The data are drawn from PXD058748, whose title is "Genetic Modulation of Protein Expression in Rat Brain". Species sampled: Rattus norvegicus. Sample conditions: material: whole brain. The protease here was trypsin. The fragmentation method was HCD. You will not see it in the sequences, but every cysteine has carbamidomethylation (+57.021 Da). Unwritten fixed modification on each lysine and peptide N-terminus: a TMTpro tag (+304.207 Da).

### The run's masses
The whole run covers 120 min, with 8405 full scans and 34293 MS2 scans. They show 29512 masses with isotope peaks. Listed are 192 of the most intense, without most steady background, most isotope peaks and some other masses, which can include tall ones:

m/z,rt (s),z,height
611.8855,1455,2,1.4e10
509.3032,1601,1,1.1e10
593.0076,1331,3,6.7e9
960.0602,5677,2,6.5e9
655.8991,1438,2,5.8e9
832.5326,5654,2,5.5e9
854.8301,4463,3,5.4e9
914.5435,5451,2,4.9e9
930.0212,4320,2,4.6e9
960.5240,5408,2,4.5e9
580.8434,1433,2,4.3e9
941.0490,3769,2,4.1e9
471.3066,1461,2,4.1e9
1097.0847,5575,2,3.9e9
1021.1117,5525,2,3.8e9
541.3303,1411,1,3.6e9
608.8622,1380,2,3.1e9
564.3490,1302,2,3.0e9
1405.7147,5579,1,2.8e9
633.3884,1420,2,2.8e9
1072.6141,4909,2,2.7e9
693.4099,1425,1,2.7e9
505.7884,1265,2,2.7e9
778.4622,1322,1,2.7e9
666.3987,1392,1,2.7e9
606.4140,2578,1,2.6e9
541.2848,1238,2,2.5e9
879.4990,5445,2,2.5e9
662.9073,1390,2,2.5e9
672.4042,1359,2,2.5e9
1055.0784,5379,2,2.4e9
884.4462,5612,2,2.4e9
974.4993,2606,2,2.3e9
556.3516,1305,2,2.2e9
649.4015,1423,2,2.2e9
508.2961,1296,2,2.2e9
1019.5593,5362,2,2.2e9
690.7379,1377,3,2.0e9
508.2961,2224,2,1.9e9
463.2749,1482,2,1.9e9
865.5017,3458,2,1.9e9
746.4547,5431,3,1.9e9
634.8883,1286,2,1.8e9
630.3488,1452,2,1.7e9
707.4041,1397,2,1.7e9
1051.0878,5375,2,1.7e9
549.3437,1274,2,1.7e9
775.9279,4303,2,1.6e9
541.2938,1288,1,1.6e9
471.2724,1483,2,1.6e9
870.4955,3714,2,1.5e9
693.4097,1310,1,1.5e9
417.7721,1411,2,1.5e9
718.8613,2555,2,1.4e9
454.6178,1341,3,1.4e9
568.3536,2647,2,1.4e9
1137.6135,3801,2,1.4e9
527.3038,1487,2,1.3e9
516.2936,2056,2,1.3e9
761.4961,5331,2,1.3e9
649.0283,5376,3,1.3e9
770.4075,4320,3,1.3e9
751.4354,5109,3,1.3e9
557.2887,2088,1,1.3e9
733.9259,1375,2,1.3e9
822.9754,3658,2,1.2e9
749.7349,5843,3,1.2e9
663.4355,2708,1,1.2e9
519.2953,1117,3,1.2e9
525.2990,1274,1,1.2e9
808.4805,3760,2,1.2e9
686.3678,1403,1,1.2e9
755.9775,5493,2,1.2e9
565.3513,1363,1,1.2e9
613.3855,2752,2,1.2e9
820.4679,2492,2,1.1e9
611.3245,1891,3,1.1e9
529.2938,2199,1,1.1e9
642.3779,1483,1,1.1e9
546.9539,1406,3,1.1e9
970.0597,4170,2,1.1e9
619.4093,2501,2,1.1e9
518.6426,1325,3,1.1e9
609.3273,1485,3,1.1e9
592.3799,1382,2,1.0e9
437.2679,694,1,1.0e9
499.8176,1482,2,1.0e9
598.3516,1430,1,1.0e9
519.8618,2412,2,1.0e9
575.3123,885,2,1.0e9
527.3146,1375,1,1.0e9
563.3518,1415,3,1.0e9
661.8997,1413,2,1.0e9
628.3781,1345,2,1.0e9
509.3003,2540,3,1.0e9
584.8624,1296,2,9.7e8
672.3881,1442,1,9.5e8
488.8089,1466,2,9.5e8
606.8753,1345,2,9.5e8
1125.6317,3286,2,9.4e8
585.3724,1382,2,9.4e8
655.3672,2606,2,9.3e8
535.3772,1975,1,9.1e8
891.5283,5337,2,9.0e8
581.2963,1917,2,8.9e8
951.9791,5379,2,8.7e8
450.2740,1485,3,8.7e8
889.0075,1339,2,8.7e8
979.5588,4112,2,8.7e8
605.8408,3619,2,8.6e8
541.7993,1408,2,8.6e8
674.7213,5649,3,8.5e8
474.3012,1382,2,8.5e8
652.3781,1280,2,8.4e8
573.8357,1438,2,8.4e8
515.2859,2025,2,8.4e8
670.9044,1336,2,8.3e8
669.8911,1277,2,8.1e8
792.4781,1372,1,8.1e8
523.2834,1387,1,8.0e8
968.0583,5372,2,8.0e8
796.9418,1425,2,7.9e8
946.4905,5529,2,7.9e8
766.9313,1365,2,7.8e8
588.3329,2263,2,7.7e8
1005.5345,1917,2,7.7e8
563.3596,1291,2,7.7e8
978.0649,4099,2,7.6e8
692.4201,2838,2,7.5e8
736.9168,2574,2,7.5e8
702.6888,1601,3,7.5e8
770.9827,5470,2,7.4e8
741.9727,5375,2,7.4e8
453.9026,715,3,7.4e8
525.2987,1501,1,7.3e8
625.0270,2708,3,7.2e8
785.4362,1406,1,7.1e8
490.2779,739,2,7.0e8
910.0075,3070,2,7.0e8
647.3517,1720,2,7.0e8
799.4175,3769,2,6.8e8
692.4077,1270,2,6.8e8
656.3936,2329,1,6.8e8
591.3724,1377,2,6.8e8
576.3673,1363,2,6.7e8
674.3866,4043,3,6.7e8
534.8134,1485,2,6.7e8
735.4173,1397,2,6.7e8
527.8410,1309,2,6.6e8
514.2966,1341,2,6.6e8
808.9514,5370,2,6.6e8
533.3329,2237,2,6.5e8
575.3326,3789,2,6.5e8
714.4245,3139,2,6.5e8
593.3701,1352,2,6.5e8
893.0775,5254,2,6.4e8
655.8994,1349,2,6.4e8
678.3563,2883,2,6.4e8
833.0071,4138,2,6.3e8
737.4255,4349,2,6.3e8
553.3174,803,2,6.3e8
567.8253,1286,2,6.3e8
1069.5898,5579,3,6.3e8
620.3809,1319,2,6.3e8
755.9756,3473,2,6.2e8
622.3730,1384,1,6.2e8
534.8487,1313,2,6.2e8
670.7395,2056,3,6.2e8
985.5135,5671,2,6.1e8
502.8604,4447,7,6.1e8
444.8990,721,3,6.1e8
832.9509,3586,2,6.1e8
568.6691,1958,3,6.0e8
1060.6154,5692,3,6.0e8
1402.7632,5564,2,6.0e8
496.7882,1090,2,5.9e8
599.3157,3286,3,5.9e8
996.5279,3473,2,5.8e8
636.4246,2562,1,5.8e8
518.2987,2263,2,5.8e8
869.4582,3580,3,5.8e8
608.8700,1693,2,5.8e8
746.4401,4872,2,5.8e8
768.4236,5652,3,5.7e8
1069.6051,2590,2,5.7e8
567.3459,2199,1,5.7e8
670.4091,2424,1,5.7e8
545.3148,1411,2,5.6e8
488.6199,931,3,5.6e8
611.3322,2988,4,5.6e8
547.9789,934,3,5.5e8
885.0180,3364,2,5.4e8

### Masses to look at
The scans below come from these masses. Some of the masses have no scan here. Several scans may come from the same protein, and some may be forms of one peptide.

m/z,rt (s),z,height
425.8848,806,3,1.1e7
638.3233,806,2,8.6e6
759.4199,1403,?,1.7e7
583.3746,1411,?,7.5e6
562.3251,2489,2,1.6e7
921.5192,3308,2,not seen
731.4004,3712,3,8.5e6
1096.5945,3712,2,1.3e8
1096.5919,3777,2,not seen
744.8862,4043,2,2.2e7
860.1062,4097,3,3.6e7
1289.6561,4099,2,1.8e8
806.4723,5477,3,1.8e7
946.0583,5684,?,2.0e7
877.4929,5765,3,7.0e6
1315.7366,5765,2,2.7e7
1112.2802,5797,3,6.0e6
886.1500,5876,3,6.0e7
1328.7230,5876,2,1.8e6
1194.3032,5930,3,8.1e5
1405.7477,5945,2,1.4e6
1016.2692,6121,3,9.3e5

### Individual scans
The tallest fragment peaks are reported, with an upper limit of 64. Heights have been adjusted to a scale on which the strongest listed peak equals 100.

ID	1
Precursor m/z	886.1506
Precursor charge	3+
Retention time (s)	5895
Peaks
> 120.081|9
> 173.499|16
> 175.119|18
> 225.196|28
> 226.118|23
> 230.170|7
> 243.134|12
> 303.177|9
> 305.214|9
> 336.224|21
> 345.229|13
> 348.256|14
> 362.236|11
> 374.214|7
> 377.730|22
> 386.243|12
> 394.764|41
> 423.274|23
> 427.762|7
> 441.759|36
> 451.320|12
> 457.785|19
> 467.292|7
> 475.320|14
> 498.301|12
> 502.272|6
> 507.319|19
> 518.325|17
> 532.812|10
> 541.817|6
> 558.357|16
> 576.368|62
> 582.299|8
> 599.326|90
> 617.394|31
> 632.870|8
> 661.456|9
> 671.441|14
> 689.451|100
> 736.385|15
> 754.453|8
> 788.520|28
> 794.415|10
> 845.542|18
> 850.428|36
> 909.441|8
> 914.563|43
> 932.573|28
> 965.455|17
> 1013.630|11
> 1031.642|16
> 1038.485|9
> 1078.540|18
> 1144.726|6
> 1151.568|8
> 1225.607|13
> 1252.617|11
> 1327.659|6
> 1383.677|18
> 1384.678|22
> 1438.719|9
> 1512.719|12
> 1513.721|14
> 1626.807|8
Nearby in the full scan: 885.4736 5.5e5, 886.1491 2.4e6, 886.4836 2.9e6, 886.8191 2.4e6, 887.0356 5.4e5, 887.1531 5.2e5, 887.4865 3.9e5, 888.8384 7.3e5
Peak assignments:
- y1+, 175.12
- y2+, 303.18
- y3+, 374.21
- y4+, 502.27
- y5+, 599.33
- y6+, 736.39
- y7+, 850.43
- y8+, 965.46
- y9+, 1078.54
- y10+, 1225.61
- y12+, 1383.68
- y13+, 1512.72
- b1+, 362.24
- b2+, 475.32
- b3+, 576.37
- b4+, 689.45
- b5+, 788.52
- b6+, 845.54
- b7+, 932.57
- b8+, 1031.64
- b9+, 1144.73
- y5-NH3+, 582.30
- b3-H2O+, 558.36
- b4-H2O+, 671.44
- b7-H2O+, 914.56
- b8-H2O+, 1013.63
- a4+, 661.46
- internal PQ, 226.12
- internal LE, 243.13
- immonium F, 120.08
- tag ion, 305.21
- y12+ isotope, 1384.68
- y13+ isotope, 1513.72
Top candidate: GLTIVGSVLEGTFLDNHPQAQR
Match confidence: 0.99
Competing matches: none
Source protein: Solute carrier family 12 member 5 (Slc12a5, Q63633)

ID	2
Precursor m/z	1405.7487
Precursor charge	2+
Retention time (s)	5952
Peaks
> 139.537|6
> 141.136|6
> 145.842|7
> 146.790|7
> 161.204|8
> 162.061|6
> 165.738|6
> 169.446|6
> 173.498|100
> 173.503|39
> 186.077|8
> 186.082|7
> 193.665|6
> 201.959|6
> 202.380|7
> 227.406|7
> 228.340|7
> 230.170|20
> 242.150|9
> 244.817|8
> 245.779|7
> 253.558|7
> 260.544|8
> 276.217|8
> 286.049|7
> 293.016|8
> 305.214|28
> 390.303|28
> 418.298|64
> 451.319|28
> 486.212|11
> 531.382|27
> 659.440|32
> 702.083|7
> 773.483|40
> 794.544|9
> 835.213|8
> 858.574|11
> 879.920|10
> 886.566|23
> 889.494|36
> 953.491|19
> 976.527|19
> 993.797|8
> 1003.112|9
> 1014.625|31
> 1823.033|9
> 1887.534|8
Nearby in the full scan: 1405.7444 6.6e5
Peak assignments:
- y1+, 451.32
- y5+, 953.49
- b1+, 418.30
- b2+, 531.38
- b3+, 659.44
- b4+, 773.48
- b5+, 886.57
- b6+, 1014.63
- y5-CH4SO+, 889.49
- y6-CH4SO+, 976.53
- a1+, 390.30
- a5+, 858.57
- tag ion, 305.21
Top candidate: ILQNIQVFDFTFSPEEM(+15.99)K
Match confidence: 0.90
Competing matches: none
Source protein: Aldo-keto reductase family 1 member A1 (Akr1a1, P51635)

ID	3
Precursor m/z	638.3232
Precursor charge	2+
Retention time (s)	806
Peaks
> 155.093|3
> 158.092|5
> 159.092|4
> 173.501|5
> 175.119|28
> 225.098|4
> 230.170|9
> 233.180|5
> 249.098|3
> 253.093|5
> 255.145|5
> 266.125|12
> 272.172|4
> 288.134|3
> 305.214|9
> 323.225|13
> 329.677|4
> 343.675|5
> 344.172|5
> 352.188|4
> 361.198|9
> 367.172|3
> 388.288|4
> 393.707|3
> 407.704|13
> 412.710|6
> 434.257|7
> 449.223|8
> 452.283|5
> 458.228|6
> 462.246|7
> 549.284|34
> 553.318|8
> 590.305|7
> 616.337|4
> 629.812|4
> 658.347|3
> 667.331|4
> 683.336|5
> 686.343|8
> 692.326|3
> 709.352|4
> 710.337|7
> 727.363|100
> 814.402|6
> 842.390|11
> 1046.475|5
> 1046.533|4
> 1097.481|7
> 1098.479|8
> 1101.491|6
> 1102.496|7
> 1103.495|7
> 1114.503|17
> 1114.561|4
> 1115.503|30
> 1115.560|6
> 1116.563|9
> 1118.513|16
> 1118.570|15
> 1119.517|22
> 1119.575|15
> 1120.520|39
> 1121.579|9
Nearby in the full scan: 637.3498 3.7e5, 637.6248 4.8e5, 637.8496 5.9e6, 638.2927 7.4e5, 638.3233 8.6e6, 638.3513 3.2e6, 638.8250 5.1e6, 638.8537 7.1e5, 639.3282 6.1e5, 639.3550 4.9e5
Peak assignments:
- y1+, 175.12
- y2+, 361.20
- y3+, 462.25
- y4+, 590.31
- y5+, 727.36
- y6+, 842.39
- b1+, 434.26
- b2+, 549.28
- b3+, 686.34
- b4+, 814.40
- b4++, 407.70
- b5++, 458.23
- y1-NH3+, 158.09
- y2-NH3+, 344.17
- y5-H2O+, 709.35
- y5-NH3+, 710.34
- b5-H2O++, 449.22
- a3+, 658.35
- precursor-NH3++, 629.81
- internal DH-CO, 225.10
- internal DH, 253.09
- internal HQ, 266.13
- internal TW, 288.13
- internal HQT, 367.17
- immonium W, 159.09
- tag ion, 305.21
Top candidate: EDHQTWR
Match confidence: 0.95
Competing matches: none
Source protein: Solute carrier family 12 member 5 (Slc12a5, Q63633)

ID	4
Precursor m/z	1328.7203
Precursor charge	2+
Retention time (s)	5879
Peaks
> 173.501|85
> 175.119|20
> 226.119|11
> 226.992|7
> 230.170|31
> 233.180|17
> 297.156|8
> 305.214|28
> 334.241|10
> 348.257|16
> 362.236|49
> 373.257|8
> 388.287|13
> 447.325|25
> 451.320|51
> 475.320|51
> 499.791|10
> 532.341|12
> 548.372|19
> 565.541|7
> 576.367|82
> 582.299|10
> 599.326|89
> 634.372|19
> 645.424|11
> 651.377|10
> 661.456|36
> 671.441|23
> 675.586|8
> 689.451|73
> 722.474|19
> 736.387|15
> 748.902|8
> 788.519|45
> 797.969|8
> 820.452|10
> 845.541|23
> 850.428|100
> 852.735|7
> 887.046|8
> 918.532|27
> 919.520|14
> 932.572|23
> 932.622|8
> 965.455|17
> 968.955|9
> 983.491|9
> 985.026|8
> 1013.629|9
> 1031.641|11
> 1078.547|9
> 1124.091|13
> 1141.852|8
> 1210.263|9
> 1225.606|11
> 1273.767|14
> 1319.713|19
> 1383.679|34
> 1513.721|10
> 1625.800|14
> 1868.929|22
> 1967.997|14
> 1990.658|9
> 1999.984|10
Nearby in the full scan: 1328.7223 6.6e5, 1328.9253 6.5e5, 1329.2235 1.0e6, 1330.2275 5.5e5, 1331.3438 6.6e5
Same neutral mass as scan 1, in a different charge state and at about the same time. The peaks in common include that scan's y1+, y5+, y6+, y7+, y8+, y9+, y10+ and y12+.
Peak assignments:
- y1+, 175.12
- y5+, 599.33
- y6+, 736.39
- y7+, 850.43
- y8+, 965.46
- y9+, 1078.55
- y10+, 1225.61
- y12+, 1383.68
- y14+, 1625.80
- y17+, 1868.93
- y18+, 1968.00
- b1+, 362.24
- b2+, 475.32
- b3+, 576.37
- b4+, 689.45
- b5+, 788.52
- b6+, 845.54
- b7+, 932.57
- b8+, 1031.64
- b10+, 1273.77
- y5-NH3+, 582.30
- b4-H2O+, 671.44
- b8-H2O+, 1013.63
- a1+, 334.24
- a2+, 447.33
- a3+, 548.37
- a4+, 661.46
- precursor-H2O++, 1319.71
- internal PQ, 226.12
- internal PQA, 297.16
- tag ion, 305.21
Top candidate: GLTIVGSVLEGTFLDNHPQAQR
Match confidence: 0.99
Competing matches: none
Source protein: Solute carrier family 12 member 5 (Slc12a5, Q63633)

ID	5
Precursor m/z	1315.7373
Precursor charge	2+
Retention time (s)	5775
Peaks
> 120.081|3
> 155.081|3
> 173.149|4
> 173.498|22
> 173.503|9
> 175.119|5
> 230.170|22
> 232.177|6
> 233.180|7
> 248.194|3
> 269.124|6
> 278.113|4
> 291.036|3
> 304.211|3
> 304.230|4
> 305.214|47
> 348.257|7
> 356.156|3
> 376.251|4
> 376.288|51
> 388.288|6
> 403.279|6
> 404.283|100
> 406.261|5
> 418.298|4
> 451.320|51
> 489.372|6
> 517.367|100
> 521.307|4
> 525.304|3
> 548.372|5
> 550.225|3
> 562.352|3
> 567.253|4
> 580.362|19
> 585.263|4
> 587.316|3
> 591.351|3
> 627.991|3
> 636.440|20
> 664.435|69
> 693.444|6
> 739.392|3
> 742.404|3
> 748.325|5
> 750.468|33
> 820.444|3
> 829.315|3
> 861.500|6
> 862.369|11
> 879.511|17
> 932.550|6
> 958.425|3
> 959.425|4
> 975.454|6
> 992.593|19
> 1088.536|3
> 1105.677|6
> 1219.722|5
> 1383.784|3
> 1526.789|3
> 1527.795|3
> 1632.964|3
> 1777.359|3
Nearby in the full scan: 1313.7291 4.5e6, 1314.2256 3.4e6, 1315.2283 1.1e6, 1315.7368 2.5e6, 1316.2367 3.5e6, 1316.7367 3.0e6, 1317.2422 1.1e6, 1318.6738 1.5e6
Peak assignments:
- y1+, 451.32
- y2+, 580.36
- y3+, 693.44
- y4+, 750.47
- y5+, 879.51
- y6+, 992.59
- y7+, 1105.68
- y8+, 1219.72
- b1+, 404.28
- b2+, 517.37
- b3+, 664.44
- b6+, 932.55
- y2-H2O+, 562.35
- y5-H2O+, 861.50
- a1+, 376.29
- a2+, 489.37
- a3+, 636.44
- internal PG, 155.08
- internal PGN, 269.12
- internal YN, 278.11
- internal PGNS, 356.16
- internal PGNSTQ, 585.26
- immonium F, 120.08
- tag ion, 305.21
Top candidate: VLFPGNSTQYNILEGLEK
Match confidence: 0.99
Competing matches: none
Source protein: Microtubule-associated protein 1B (Map1b, P15205)

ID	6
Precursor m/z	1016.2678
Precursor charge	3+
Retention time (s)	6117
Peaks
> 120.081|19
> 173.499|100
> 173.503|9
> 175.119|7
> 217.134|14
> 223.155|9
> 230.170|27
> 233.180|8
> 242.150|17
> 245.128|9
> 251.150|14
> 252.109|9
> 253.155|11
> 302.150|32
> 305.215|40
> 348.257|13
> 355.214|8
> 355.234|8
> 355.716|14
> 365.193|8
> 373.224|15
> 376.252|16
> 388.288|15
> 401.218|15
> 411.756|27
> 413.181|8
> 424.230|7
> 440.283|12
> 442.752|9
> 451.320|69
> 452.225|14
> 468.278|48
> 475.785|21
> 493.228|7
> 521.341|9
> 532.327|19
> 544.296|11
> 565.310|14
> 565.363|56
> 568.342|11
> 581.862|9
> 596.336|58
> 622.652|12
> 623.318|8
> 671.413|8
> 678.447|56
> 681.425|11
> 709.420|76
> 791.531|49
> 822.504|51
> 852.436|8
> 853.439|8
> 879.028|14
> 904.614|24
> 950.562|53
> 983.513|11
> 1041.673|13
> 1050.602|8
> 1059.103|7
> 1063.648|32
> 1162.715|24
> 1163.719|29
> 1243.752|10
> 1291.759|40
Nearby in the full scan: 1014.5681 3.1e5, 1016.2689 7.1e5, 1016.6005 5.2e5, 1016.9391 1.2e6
Peak assignments:
- y1+, 451.32
- y2+, 565.36
- y3+, 678.45
- y4+, 791.53
- y5+, 904.61
- y6+, 1041.67
- y6++, 521.34
- b1+, 468.28
- b2+, 596.34
- b3+, 709.42
- b4+, 822.50
- b5+, 950.56
- b6+, 1063.65
- b7+, 1162.72
- b8+, 1291.76
- a1+, 440.28
- a2+, 568.34
- a3+, 681.43
- internal PF-CO, 217.13
- internal HL-CO, 223.16
- internal QL, 242.15
- internal PF, 245.13
- internal HL, 251.15
- internal NH, 252.11
- internal PFG, 302.15
- internal QLL, 355.23
- internal NHL, 365.19
- internal PFGV, 401.22
- internal ISNH, 452.23
- immonium F, 120.08
- tag ion, 305.22
- b7+ isotope, 1163.72
Top candidate: YQLLQLVEPFGVISNHLILNK
Match confidence: 0.99
Competing matches: none
Source protein: Matrin-3 (Matr3, P43244)

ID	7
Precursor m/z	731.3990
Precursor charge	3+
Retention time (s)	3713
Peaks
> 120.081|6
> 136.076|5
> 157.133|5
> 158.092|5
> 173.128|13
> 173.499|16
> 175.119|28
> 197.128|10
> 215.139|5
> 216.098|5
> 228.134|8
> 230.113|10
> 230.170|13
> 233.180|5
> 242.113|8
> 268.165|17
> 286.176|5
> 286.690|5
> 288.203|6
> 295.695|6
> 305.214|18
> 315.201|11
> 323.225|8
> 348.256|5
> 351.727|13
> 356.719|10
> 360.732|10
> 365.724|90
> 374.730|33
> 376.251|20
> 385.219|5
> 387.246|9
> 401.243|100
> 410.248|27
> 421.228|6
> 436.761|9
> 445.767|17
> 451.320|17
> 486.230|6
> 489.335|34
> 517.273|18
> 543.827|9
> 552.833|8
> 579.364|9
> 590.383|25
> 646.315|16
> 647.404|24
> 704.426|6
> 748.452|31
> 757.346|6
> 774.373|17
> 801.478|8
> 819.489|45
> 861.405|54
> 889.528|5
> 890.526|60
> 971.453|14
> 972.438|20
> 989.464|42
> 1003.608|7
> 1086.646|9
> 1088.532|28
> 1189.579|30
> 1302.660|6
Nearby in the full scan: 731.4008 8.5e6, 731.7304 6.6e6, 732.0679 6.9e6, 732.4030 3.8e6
Peak assignments:
- y1+, 175.12
- y2+, 288.20
- y4+, 517.27
- y5+, 646.32
- y6+, 774.37
- y7+, 861.41
- y8+, 989.46
- y9+, 1088.53
- y10+, 1189.58
- y11+, 1302.66
- b1+, 376.25
- b2+, 489.34
- b3+, 590.38
- b4+, 647.40
- b5+, 748.45
- b6+, 819.49
- b7+, 890.53
- b8+, 1003.61
- y1-NH3+, 158.09
- y3-NH3+, 385.22
- y6-NH3+, 757.35
- y8-H2O+, 971.45
- y8-NH3+, 972.44
- y8-H2O++, 486.23
- b6-H2O+, 801.48
- b9-H2O+, 1086.65
- a1+, 348.26
- internal LT-H2O, 197.13
- internal LT, 215.14
- internal QS, 216.10
- internal VQ, 228.13
- internal GTA, 230.11
- internal ALT-H2O, 268.17
- internal ALT, 286.18
- tag ion, 305.21
Top candidate: ALTGTAALTVQSQEDNLR
Match confidence: 0.99
Competing matches: none
Source protein: Leukotriene A-4 hydrolase (Lta4h, P30349)

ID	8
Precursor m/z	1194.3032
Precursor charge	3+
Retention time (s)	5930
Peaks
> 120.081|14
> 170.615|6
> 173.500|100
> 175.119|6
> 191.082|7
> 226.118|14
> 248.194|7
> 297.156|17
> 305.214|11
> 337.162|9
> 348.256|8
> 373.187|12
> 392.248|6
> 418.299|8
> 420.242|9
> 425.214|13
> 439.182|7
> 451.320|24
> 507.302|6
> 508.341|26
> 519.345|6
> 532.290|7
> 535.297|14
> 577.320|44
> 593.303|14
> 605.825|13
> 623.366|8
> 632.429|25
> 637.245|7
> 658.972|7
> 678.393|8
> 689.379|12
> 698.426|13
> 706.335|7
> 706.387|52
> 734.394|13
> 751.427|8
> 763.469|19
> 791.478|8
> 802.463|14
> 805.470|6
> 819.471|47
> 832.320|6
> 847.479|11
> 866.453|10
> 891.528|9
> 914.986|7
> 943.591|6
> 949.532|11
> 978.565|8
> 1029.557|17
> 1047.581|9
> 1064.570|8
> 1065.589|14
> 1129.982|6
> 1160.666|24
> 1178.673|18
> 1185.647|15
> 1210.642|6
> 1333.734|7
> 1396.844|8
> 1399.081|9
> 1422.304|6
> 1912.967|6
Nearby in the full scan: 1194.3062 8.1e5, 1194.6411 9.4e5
Peak assignments:
- y1+, 451.32
- y2+, 508.34
- y3+, 623.37
- y4+, 751.43
- y5+, 866.45
- b2+, 519.35
- b3+, 632.43
- b4+, 763.47
- b5+, 891.53
- b6+, 978.57
- b7+, 1065.59
- b8+, 1178.67
- y4-NH3+, 734.39
- y5-NH3++, 425.21
- b7-H2O+, 1047.58
- b8-H2O+, 1160.67
- internal PQA, 297.16
- internal LMQ, 373.19
- tag ion, 305.21
Top candidate: TILMQSSLPQAQLASIWNLSDIDQDGK
Match confidence: 0.90
Competing matches: none
Source protein: Intersectin-1 (Itsn1, Q9WVE9)

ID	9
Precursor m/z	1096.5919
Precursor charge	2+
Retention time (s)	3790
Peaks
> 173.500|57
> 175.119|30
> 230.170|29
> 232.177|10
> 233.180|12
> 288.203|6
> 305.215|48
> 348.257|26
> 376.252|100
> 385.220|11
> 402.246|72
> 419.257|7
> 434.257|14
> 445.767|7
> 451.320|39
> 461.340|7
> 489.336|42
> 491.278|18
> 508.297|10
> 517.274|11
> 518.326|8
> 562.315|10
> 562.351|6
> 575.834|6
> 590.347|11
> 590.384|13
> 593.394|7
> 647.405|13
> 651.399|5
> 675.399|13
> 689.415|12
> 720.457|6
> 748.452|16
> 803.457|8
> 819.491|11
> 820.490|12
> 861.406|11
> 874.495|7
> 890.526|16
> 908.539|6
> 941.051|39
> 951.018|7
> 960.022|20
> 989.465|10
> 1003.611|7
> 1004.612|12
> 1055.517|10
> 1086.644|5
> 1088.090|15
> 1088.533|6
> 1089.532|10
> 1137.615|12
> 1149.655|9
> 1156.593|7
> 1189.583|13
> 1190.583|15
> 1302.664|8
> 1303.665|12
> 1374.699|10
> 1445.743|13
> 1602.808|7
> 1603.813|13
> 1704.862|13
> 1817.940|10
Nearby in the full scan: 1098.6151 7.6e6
Same neutral mass as scan 7, in a different charge state. Shared peaks include that scan's y1+, y2+, y4+, y7+, y8+, y9+, y10+ and y11+.
Peak assignments:
- y1+, 175.12
- y2+, 288.20
- y3+, 402.25
- y4+, 517.27
- y7+, 861.41
- y8+, 989.47
- y9+, 1088.53
- y10+, 1189.58
- y11+, 1302.66
- y15+, 1602.81
- b1+, 376.25
- b2+, 489.34
- b3+, 590.38
- b4+, 647.41
- b5+, 748.45
- b6+, 819.49
- b7+, 890.53
- b8+, 1003.61
- y3-NH3+, 385.22
- b9-H2O+, 1086.64
- a1+, 348.26
- a2+, 461.34
- a5+, 720.46
- precursor-NH3++, 1088.09
- tag ion, 305.22
- b6+ isotope, 820.49
- y10+ isotope, 1190.58
- y11+ isotope, 1303.67
- y15+ isotope, 1603.81
Top candidate: ALTGTAALTVQSQEDNLR
Match confidence: 0.99
Competing matches: none
Source protein: Leukotriene A-4 hydrolase (Lta4h, P30349)

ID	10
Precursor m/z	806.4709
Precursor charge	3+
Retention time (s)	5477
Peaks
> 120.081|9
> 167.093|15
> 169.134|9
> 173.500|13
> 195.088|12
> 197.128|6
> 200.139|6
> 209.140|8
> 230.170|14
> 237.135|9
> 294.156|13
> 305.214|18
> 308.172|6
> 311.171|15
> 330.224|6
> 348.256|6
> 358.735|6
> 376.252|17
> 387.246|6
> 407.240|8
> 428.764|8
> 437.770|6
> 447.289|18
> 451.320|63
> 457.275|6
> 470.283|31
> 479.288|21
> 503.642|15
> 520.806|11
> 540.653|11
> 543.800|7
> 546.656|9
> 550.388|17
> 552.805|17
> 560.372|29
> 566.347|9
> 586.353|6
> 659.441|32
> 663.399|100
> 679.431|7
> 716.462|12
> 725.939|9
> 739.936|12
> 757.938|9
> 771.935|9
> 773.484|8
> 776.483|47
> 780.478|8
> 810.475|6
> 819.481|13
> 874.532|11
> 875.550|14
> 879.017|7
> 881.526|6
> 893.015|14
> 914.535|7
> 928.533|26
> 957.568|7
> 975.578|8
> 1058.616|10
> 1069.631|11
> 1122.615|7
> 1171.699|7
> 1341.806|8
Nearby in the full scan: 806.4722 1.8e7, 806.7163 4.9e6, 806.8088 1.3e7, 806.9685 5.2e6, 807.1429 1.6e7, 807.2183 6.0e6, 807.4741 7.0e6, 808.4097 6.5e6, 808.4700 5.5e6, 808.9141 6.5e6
Peak assignments:
- y1+, 451.32
- y2+, 566.35
- y3+, 663.40
- y4+, 776.48
- y5+, 875.55
- y7+, 1069.63
- b1+, 376.25
- b2+, 447.29
- b3+, 560.37
- b4+, 659.44
- b5+, 716.46
- b6+, 773.48
- b7+, 874.53
- b8+, 975.58
- b9+, 1122.62
- b13++, 771.94
- b8-H2O+, 957.57
- b9-CH4SO+, 1058.62
- b10-CH4SO+, 1171.70
- b12-CH4SO+, 1341.81
- a1+, 348.26
- internal GH-CO, 167.09
- internal GH, 195.09
- internal HV-CO, 209.14
- internal HV, 237.14
- internal GHV, 294.16
- internal IGH, 308.17
- internal IGHV, 407.24
- tag ion, 305.21
Top candidate: AALVGGTTM(+15.99)IIGHVLPDK
Match confidence: 0.99
Competing matches: none
Source protein: Dihydropyrimidinase-related protein 5 (Dpysl5, Q9JHU0)

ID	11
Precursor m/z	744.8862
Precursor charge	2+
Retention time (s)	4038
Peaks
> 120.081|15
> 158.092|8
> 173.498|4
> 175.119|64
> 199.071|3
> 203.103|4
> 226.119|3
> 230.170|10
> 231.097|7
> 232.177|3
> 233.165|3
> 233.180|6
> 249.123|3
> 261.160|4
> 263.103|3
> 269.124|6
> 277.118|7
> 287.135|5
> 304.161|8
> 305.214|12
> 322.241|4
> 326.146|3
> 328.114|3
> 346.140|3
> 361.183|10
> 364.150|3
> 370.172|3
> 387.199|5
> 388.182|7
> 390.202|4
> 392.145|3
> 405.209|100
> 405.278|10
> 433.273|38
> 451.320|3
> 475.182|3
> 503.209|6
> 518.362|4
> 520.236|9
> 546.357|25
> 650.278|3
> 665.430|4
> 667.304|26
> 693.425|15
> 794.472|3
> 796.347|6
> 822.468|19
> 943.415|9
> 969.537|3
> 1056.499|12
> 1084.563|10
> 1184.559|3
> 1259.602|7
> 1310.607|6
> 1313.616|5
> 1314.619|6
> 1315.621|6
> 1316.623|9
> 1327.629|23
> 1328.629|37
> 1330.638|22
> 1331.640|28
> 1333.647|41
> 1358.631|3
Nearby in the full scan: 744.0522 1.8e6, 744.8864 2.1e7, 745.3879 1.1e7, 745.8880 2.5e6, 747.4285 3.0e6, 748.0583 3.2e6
Peak assignments:
- y1+, 175.12
- y2+, 304.16
- y3+, 405.21
- y4+, 520.24
- y5+, 667.30
- y6+, 796.35
- y7+, 943.42
- y8+, 1056.50
- b1+, 433.27
- b2+, 546.36
- b3+, 693.43
- b4+, 822.47
- b5+, 969.54
- b6+, 1084.56
- y1-NH3+, 158.09
- y2-NH3+, 287.14
- y3-H2O+, 387.20
- y3-NH3+, 388.18
- y4-NH3+, 503.21
- y5-NH3+, 650.28
- a1+, 405.28
- a2+, 518.36
- a3+, 665.43
- a4+, 794.47
- internal TE-CO, 203.10
- internal TE, 231.10
- internal LF-CO, 233.17
- internal FE-CO, 249.12
- internal LF, 261.16
- internal FD, 263.10
- internal FE, 277.12
- internal FDT-H2O, 346.14
- internal FDT, 364.15
- internal LFE, 390.20
- internal EFD, 392.15
- immonium F, 120.08
- tag ion, 305.21
Top candidate: QLFEFDTER
Match confidence: 0.99
Competing matches: none
Source protein: Cortactin-binding protein 2 (Cttnbp2, Q2IBD4)

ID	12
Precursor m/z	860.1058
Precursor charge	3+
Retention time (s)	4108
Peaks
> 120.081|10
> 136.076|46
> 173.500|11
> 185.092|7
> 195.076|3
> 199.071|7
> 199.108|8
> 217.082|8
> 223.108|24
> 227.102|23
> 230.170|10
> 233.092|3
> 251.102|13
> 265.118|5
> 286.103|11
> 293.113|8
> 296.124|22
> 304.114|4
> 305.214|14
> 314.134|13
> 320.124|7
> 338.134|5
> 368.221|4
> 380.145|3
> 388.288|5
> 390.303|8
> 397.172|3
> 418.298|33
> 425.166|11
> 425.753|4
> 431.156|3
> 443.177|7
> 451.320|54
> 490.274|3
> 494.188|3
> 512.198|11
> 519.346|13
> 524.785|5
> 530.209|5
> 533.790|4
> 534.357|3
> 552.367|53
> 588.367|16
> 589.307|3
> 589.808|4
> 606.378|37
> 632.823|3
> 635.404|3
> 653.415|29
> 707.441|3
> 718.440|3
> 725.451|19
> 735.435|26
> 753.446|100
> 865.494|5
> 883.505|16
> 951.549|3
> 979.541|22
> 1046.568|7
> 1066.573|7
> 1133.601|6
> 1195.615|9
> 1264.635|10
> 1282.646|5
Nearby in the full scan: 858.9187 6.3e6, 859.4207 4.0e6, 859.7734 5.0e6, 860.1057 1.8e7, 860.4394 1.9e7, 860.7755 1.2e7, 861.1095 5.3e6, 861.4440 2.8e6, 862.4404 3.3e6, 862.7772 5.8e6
Peak assignments:
- y1+, 451.32
- y2+, 552.37
- y3+, 653.42
- y5+, 883.51
- y6+, 1046.57
- y7+, 1133.60
- b1+, 418.30
- b2+, 519.35
- b3+, 606.38
- b4+, 753.45
- b6+, 979.54
- b7+, 1066.57
- b8+, 1195.62
- b9+, 1282.65
- y2-H2O+, 534.36
- y3-H2O+, 635.40
- y5-H2O+, 865.49
- b3-H2O+, 588.37
- b4-H2O+, 735.44
- b9-H2O+, 1264.64
- a1+, 390.30
- a4+, 725.45
- a6+, 951.55
- internal ES-H2O, 199.07
- internal PE-CO, 199.11
- internal ES, 217.08
- internal SY-CO, 223.11
- internal PE, 227.10
- internal SY-H2O, 233.09
- internal SY, 251.10
- internal YE-CO, 265.12
- internal SES-H2O, 286.10
- internal YE, 293.11
- internal PES-H2O, 296.12
- internal SES, 304.11
- internal PES, 314.13
- internal SYS-H2O, 320.12
- internal SYS, 338.13
- internal ESY, 380.15
- internal PESE, 443.18
- internal PESES, 530.21
- immonium F, 120.08
- immonium Y, 136.08
- tag ion, 305.21
Top candidate: ITSFPESESYSYETTTK
Match confidence: 0.99
Competing matches: none
Source protein: Microtubule-associated protein 1B (Map1b, P15205)

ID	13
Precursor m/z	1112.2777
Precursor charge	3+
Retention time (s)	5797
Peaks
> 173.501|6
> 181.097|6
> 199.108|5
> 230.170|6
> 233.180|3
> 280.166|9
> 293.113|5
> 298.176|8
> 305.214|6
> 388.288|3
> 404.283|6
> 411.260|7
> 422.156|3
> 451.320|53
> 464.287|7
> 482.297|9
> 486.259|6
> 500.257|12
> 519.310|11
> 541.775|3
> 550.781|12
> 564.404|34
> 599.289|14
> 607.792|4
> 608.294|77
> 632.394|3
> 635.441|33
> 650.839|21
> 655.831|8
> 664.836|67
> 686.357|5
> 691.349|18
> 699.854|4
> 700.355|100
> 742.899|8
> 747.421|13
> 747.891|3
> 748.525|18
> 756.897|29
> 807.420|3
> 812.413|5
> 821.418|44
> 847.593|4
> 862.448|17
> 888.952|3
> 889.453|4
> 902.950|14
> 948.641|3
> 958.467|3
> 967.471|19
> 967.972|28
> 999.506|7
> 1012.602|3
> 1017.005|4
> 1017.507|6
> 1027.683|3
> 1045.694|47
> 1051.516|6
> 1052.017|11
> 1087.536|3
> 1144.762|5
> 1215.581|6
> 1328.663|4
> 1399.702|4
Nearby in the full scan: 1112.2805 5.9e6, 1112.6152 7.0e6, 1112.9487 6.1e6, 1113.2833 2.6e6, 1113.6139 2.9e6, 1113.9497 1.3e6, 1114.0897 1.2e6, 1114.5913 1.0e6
Peak assignments:
- y1+, 451.32
- y2+, 564.40
- y3+, 635.44
- y4+, 748.53
- y5+, 847.59
- y6+, 948.64
- y7+, 1045.69
- y8+, 1144.76
- b1+, 404.28
- b2+, 519.31
- b3+, 632.39
- b4+, 747.42
- b5+, 862.45
- b6+, 999.51
- b6++, 500.26
- b7++, 550.78
- b8+, 1215.58
- b8++, 608.29
- b9+, 1328.66
- b9++, 664.84
- b10+, 1399.70
- b10++, 700.36
- b11++, 756.90
- b12++, 821.42
- b13++, 902.95
- b14++, 967.47
- b15++, 1017.01
- y7-H2O+, 1027.68
- b7-H2O++, 541.78
- b8-H2O++, 599.29
- b9-H2O++, 655.83
- b10-H2O++, 691.35
- b11-H2O++, 747.89
- b12-H2O++, 812.41
- b14-H2O++, 958.47
- b16-H2O++, 1051.52
- internal PT-H2O, 181.10
- internal PT, 199.11
- internal VPT-H2O, 280.17
- internal EY, 293.11
- internal VPT, 298.18
- internal PTVL, 411.26
- internal EYE, 422.16
- internal PTVLA, 482.30
- tag ion, 305.21
- b14++ isotope, 967.97
- b15++ isotope, 1017.51
- b16-H2O++ isotope, 1052.02
Top candidate: VDIDDHTDLAIEYEVSAVPTVLAIK
Match confidence: 0.99
Competing matches: none
Source protein: Thioredoxin, mitochondrial (Txn2, P97615)

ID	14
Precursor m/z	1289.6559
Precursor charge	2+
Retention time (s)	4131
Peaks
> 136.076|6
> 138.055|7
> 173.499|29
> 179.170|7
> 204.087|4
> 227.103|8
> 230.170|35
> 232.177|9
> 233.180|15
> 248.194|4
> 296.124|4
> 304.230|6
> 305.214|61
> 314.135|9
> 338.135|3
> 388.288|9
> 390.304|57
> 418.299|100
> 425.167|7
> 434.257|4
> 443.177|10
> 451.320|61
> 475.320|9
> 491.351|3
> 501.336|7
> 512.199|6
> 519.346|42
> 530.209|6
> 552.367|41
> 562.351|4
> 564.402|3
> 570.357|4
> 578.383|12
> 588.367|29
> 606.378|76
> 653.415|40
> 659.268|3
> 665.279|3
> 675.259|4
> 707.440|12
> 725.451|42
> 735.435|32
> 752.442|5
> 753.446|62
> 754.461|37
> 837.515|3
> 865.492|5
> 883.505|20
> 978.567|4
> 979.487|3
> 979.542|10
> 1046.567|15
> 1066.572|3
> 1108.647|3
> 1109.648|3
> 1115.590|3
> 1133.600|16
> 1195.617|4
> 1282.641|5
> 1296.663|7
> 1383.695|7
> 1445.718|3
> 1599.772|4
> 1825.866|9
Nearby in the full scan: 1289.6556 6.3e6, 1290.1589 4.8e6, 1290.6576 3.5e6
The same neutral mass as scan 12, at another charge and at about the same time. The peaks in common include scan 12's b8+, b9+, y1+, y2+, y3+, y5+, y6+ and y7+.
Peak assignments:
- y1+, 451.32
- y2+, 552.37
- y3+, 653.42
- y4+, 754.46
- y5+, 883.51
- y6+, 1046.57
- y7+, 1133.60
- y8+, 1296.66
- y9+, 1383.70
- y11+, 1599.77
- y13+, 1825.87
- b1+, 418.30
- b2+, 519.35
- b3+, 606.38
- b4+, 753.45
- b6+, 979.54
- b7+, 1066.57
- b8+, 1195.62
- b9+, 1282.64
- b10+, 1445.72
- y5-H2O+, 865.49
- y7-H2O+, 1115.59
- b2-H2O+, 501.34
- b3-H2O+, 588.37
- b4-H2O+, 735.44
- a1+, 390.30
- a2+, 491.35
- a3+, 578.38
- a4+, 725.45
- internal PE, 227.10
- internal PES-H2O, 296.12
- internal PES, 314.14
- internal SYS, 338.14
- internal PESE, 443.18
- internal PESES, 530.21
- immonium Y, 136.08
- tag ion, 305.21
Top candidate: ITSFPESESYSYETTTK
Match confidence: 0.99
Competing matches: none
Source protein: Microtubule-associated protein 1B (Map1b, P15205)

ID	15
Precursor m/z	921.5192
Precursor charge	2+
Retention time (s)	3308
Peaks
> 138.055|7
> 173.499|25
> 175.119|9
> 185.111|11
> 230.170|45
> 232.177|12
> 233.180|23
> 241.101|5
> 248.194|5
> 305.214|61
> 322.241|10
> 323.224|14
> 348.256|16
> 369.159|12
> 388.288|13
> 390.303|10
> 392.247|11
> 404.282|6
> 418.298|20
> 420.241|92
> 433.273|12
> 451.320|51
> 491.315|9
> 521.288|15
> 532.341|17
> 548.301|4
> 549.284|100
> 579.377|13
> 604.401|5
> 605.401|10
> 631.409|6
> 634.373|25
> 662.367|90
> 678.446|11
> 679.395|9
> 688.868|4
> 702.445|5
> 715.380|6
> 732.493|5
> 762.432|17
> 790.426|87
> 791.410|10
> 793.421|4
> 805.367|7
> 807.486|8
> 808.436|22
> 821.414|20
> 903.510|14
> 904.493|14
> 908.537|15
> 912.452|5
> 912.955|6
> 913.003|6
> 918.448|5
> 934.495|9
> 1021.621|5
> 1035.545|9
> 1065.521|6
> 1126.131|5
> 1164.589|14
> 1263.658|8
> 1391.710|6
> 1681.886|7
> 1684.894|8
Peak assignments:
- y1+, 451.32
- y2+, 579.38
- y3+, 678.45
- y4+, 807.49
- y5+, 908.54
- y6+, 1021.62
- b1+, 418.30
- b2+, 532.34
- b4+, 821.41
- b5+, 934.50
- b6+, 1035.55
- b7+, 1164.59
- b8+, 1263.66
- b9+, 1391.71
- a1+, 390.30
- a4+, 793.42
- precursor-NH3++, 913.00
- tag ion, 305.21
Top candidate: LNCEITEVQK
Match confidence: 0.99
Competing matches: none
Source protein: Follistatin-like 5 (Fstl5, A0A096MK67)

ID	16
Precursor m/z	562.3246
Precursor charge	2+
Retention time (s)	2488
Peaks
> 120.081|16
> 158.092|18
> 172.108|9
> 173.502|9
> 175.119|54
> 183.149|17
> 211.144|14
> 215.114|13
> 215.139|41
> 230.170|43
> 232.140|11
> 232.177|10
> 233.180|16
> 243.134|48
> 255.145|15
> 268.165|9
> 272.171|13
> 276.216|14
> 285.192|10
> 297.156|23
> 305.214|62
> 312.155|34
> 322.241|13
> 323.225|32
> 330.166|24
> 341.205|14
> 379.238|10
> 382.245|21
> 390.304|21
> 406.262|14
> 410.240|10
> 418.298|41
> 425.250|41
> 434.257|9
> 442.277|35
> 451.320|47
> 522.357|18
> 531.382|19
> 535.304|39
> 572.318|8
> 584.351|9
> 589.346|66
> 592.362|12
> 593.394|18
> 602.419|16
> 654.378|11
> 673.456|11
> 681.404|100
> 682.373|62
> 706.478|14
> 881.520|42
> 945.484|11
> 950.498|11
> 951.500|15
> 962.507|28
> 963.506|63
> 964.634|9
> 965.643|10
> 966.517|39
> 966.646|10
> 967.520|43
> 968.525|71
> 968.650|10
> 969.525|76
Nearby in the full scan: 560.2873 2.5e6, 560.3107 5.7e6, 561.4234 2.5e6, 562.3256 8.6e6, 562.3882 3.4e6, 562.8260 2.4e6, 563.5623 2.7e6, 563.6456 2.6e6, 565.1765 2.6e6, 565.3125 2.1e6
Peak assignments:
- y1+, 175.12
- y2+, 232.14
- y4+, 442.28
- y5+, 589.35
- b1+, 406.26
- b2+, 535.30
- b3+, 682.37
- y1-NH3+, 158.09
- y2-NH3+, 215.11
- y4-NH3+, 425.25
- y5-NH3+, 572.32
- a3+, 654.38
- internal PLG, 268.17
- immonium F, 120.08
- tag ion, 305.21
Top candidate: TEFPLGR
Match confidence: 0.90
Competing matches: none
Source protein: Matrilin-4 (Matn4_predicted, A6JX79)

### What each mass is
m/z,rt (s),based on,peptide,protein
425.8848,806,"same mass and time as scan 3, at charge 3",EDHQTWR,Slc12a5
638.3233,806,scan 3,EDHQTWR,Slc12a5
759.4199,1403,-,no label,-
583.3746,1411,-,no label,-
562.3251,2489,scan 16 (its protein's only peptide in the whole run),TEFPLGR,Matrilin-4 (A6JX79) (rests on one peptide)
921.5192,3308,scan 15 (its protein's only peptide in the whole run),LNCEITEVQK,Fstl5 (rests on one peptide)
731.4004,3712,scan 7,ALTGTAALTVQSQEDNLR,Lta4h
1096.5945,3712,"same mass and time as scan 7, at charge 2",ALTGTAALTVQSQEDNLR,Lta4h
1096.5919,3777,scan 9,ALTGTAALTVQSQEDNLR,Lta4h
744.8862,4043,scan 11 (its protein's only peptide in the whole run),QLFEFDTER,Cttnbp2 (rests on one peptide)
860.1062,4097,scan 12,ITSFPESESYSYETTTK,Map1b
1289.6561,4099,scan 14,ITSFPESESYSYETTTK,Map1b
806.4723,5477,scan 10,AALVGGTTM(+15.99)IIGHVLPDK,Dpysl5
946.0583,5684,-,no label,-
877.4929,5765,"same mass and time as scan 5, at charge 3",VLFPGNSTQYNILEGLEK,Map1b
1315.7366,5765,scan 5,VLFPGNSTQYNILEGLEK,Map1b
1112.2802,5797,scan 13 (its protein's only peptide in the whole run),VDIDDHTDLAIEYEVSAVPTVLAIK,Txn2 (rests on one peptide)
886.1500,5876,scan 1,GLTIVGSVLEGTFLDNHPQAQR,Slc12a5
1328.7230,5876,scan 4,GLTIVGSVLEGTFLDNHPQAQR,Slc12a5
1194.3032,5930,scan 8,TILMQSSLPQAQLASIWNLSDIDQDGK,Itsn1
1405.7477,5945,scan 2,ILQNIQVFDFTFSPEEM(+15.99)K,Akr1a1
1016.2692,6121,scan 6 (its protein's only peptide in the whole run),YQLLQLVEPFGVISNHLILNK,Matr3 (rests on one peptide)

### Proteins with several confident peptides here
- Scans 1, 3 and 4: 2 peptides of Solute carrier family 12 member 5 (Slc12a5, Q63633). These scans cover residues 726-747 and 806-812 of its 1139 residues.
- Scans 5, 12 and 14: 2 peptides of Microtubule-associated protein 1B (Map1b, P15205). These scans cover residues 487-504 and 2007-2023 of its 2461 residues.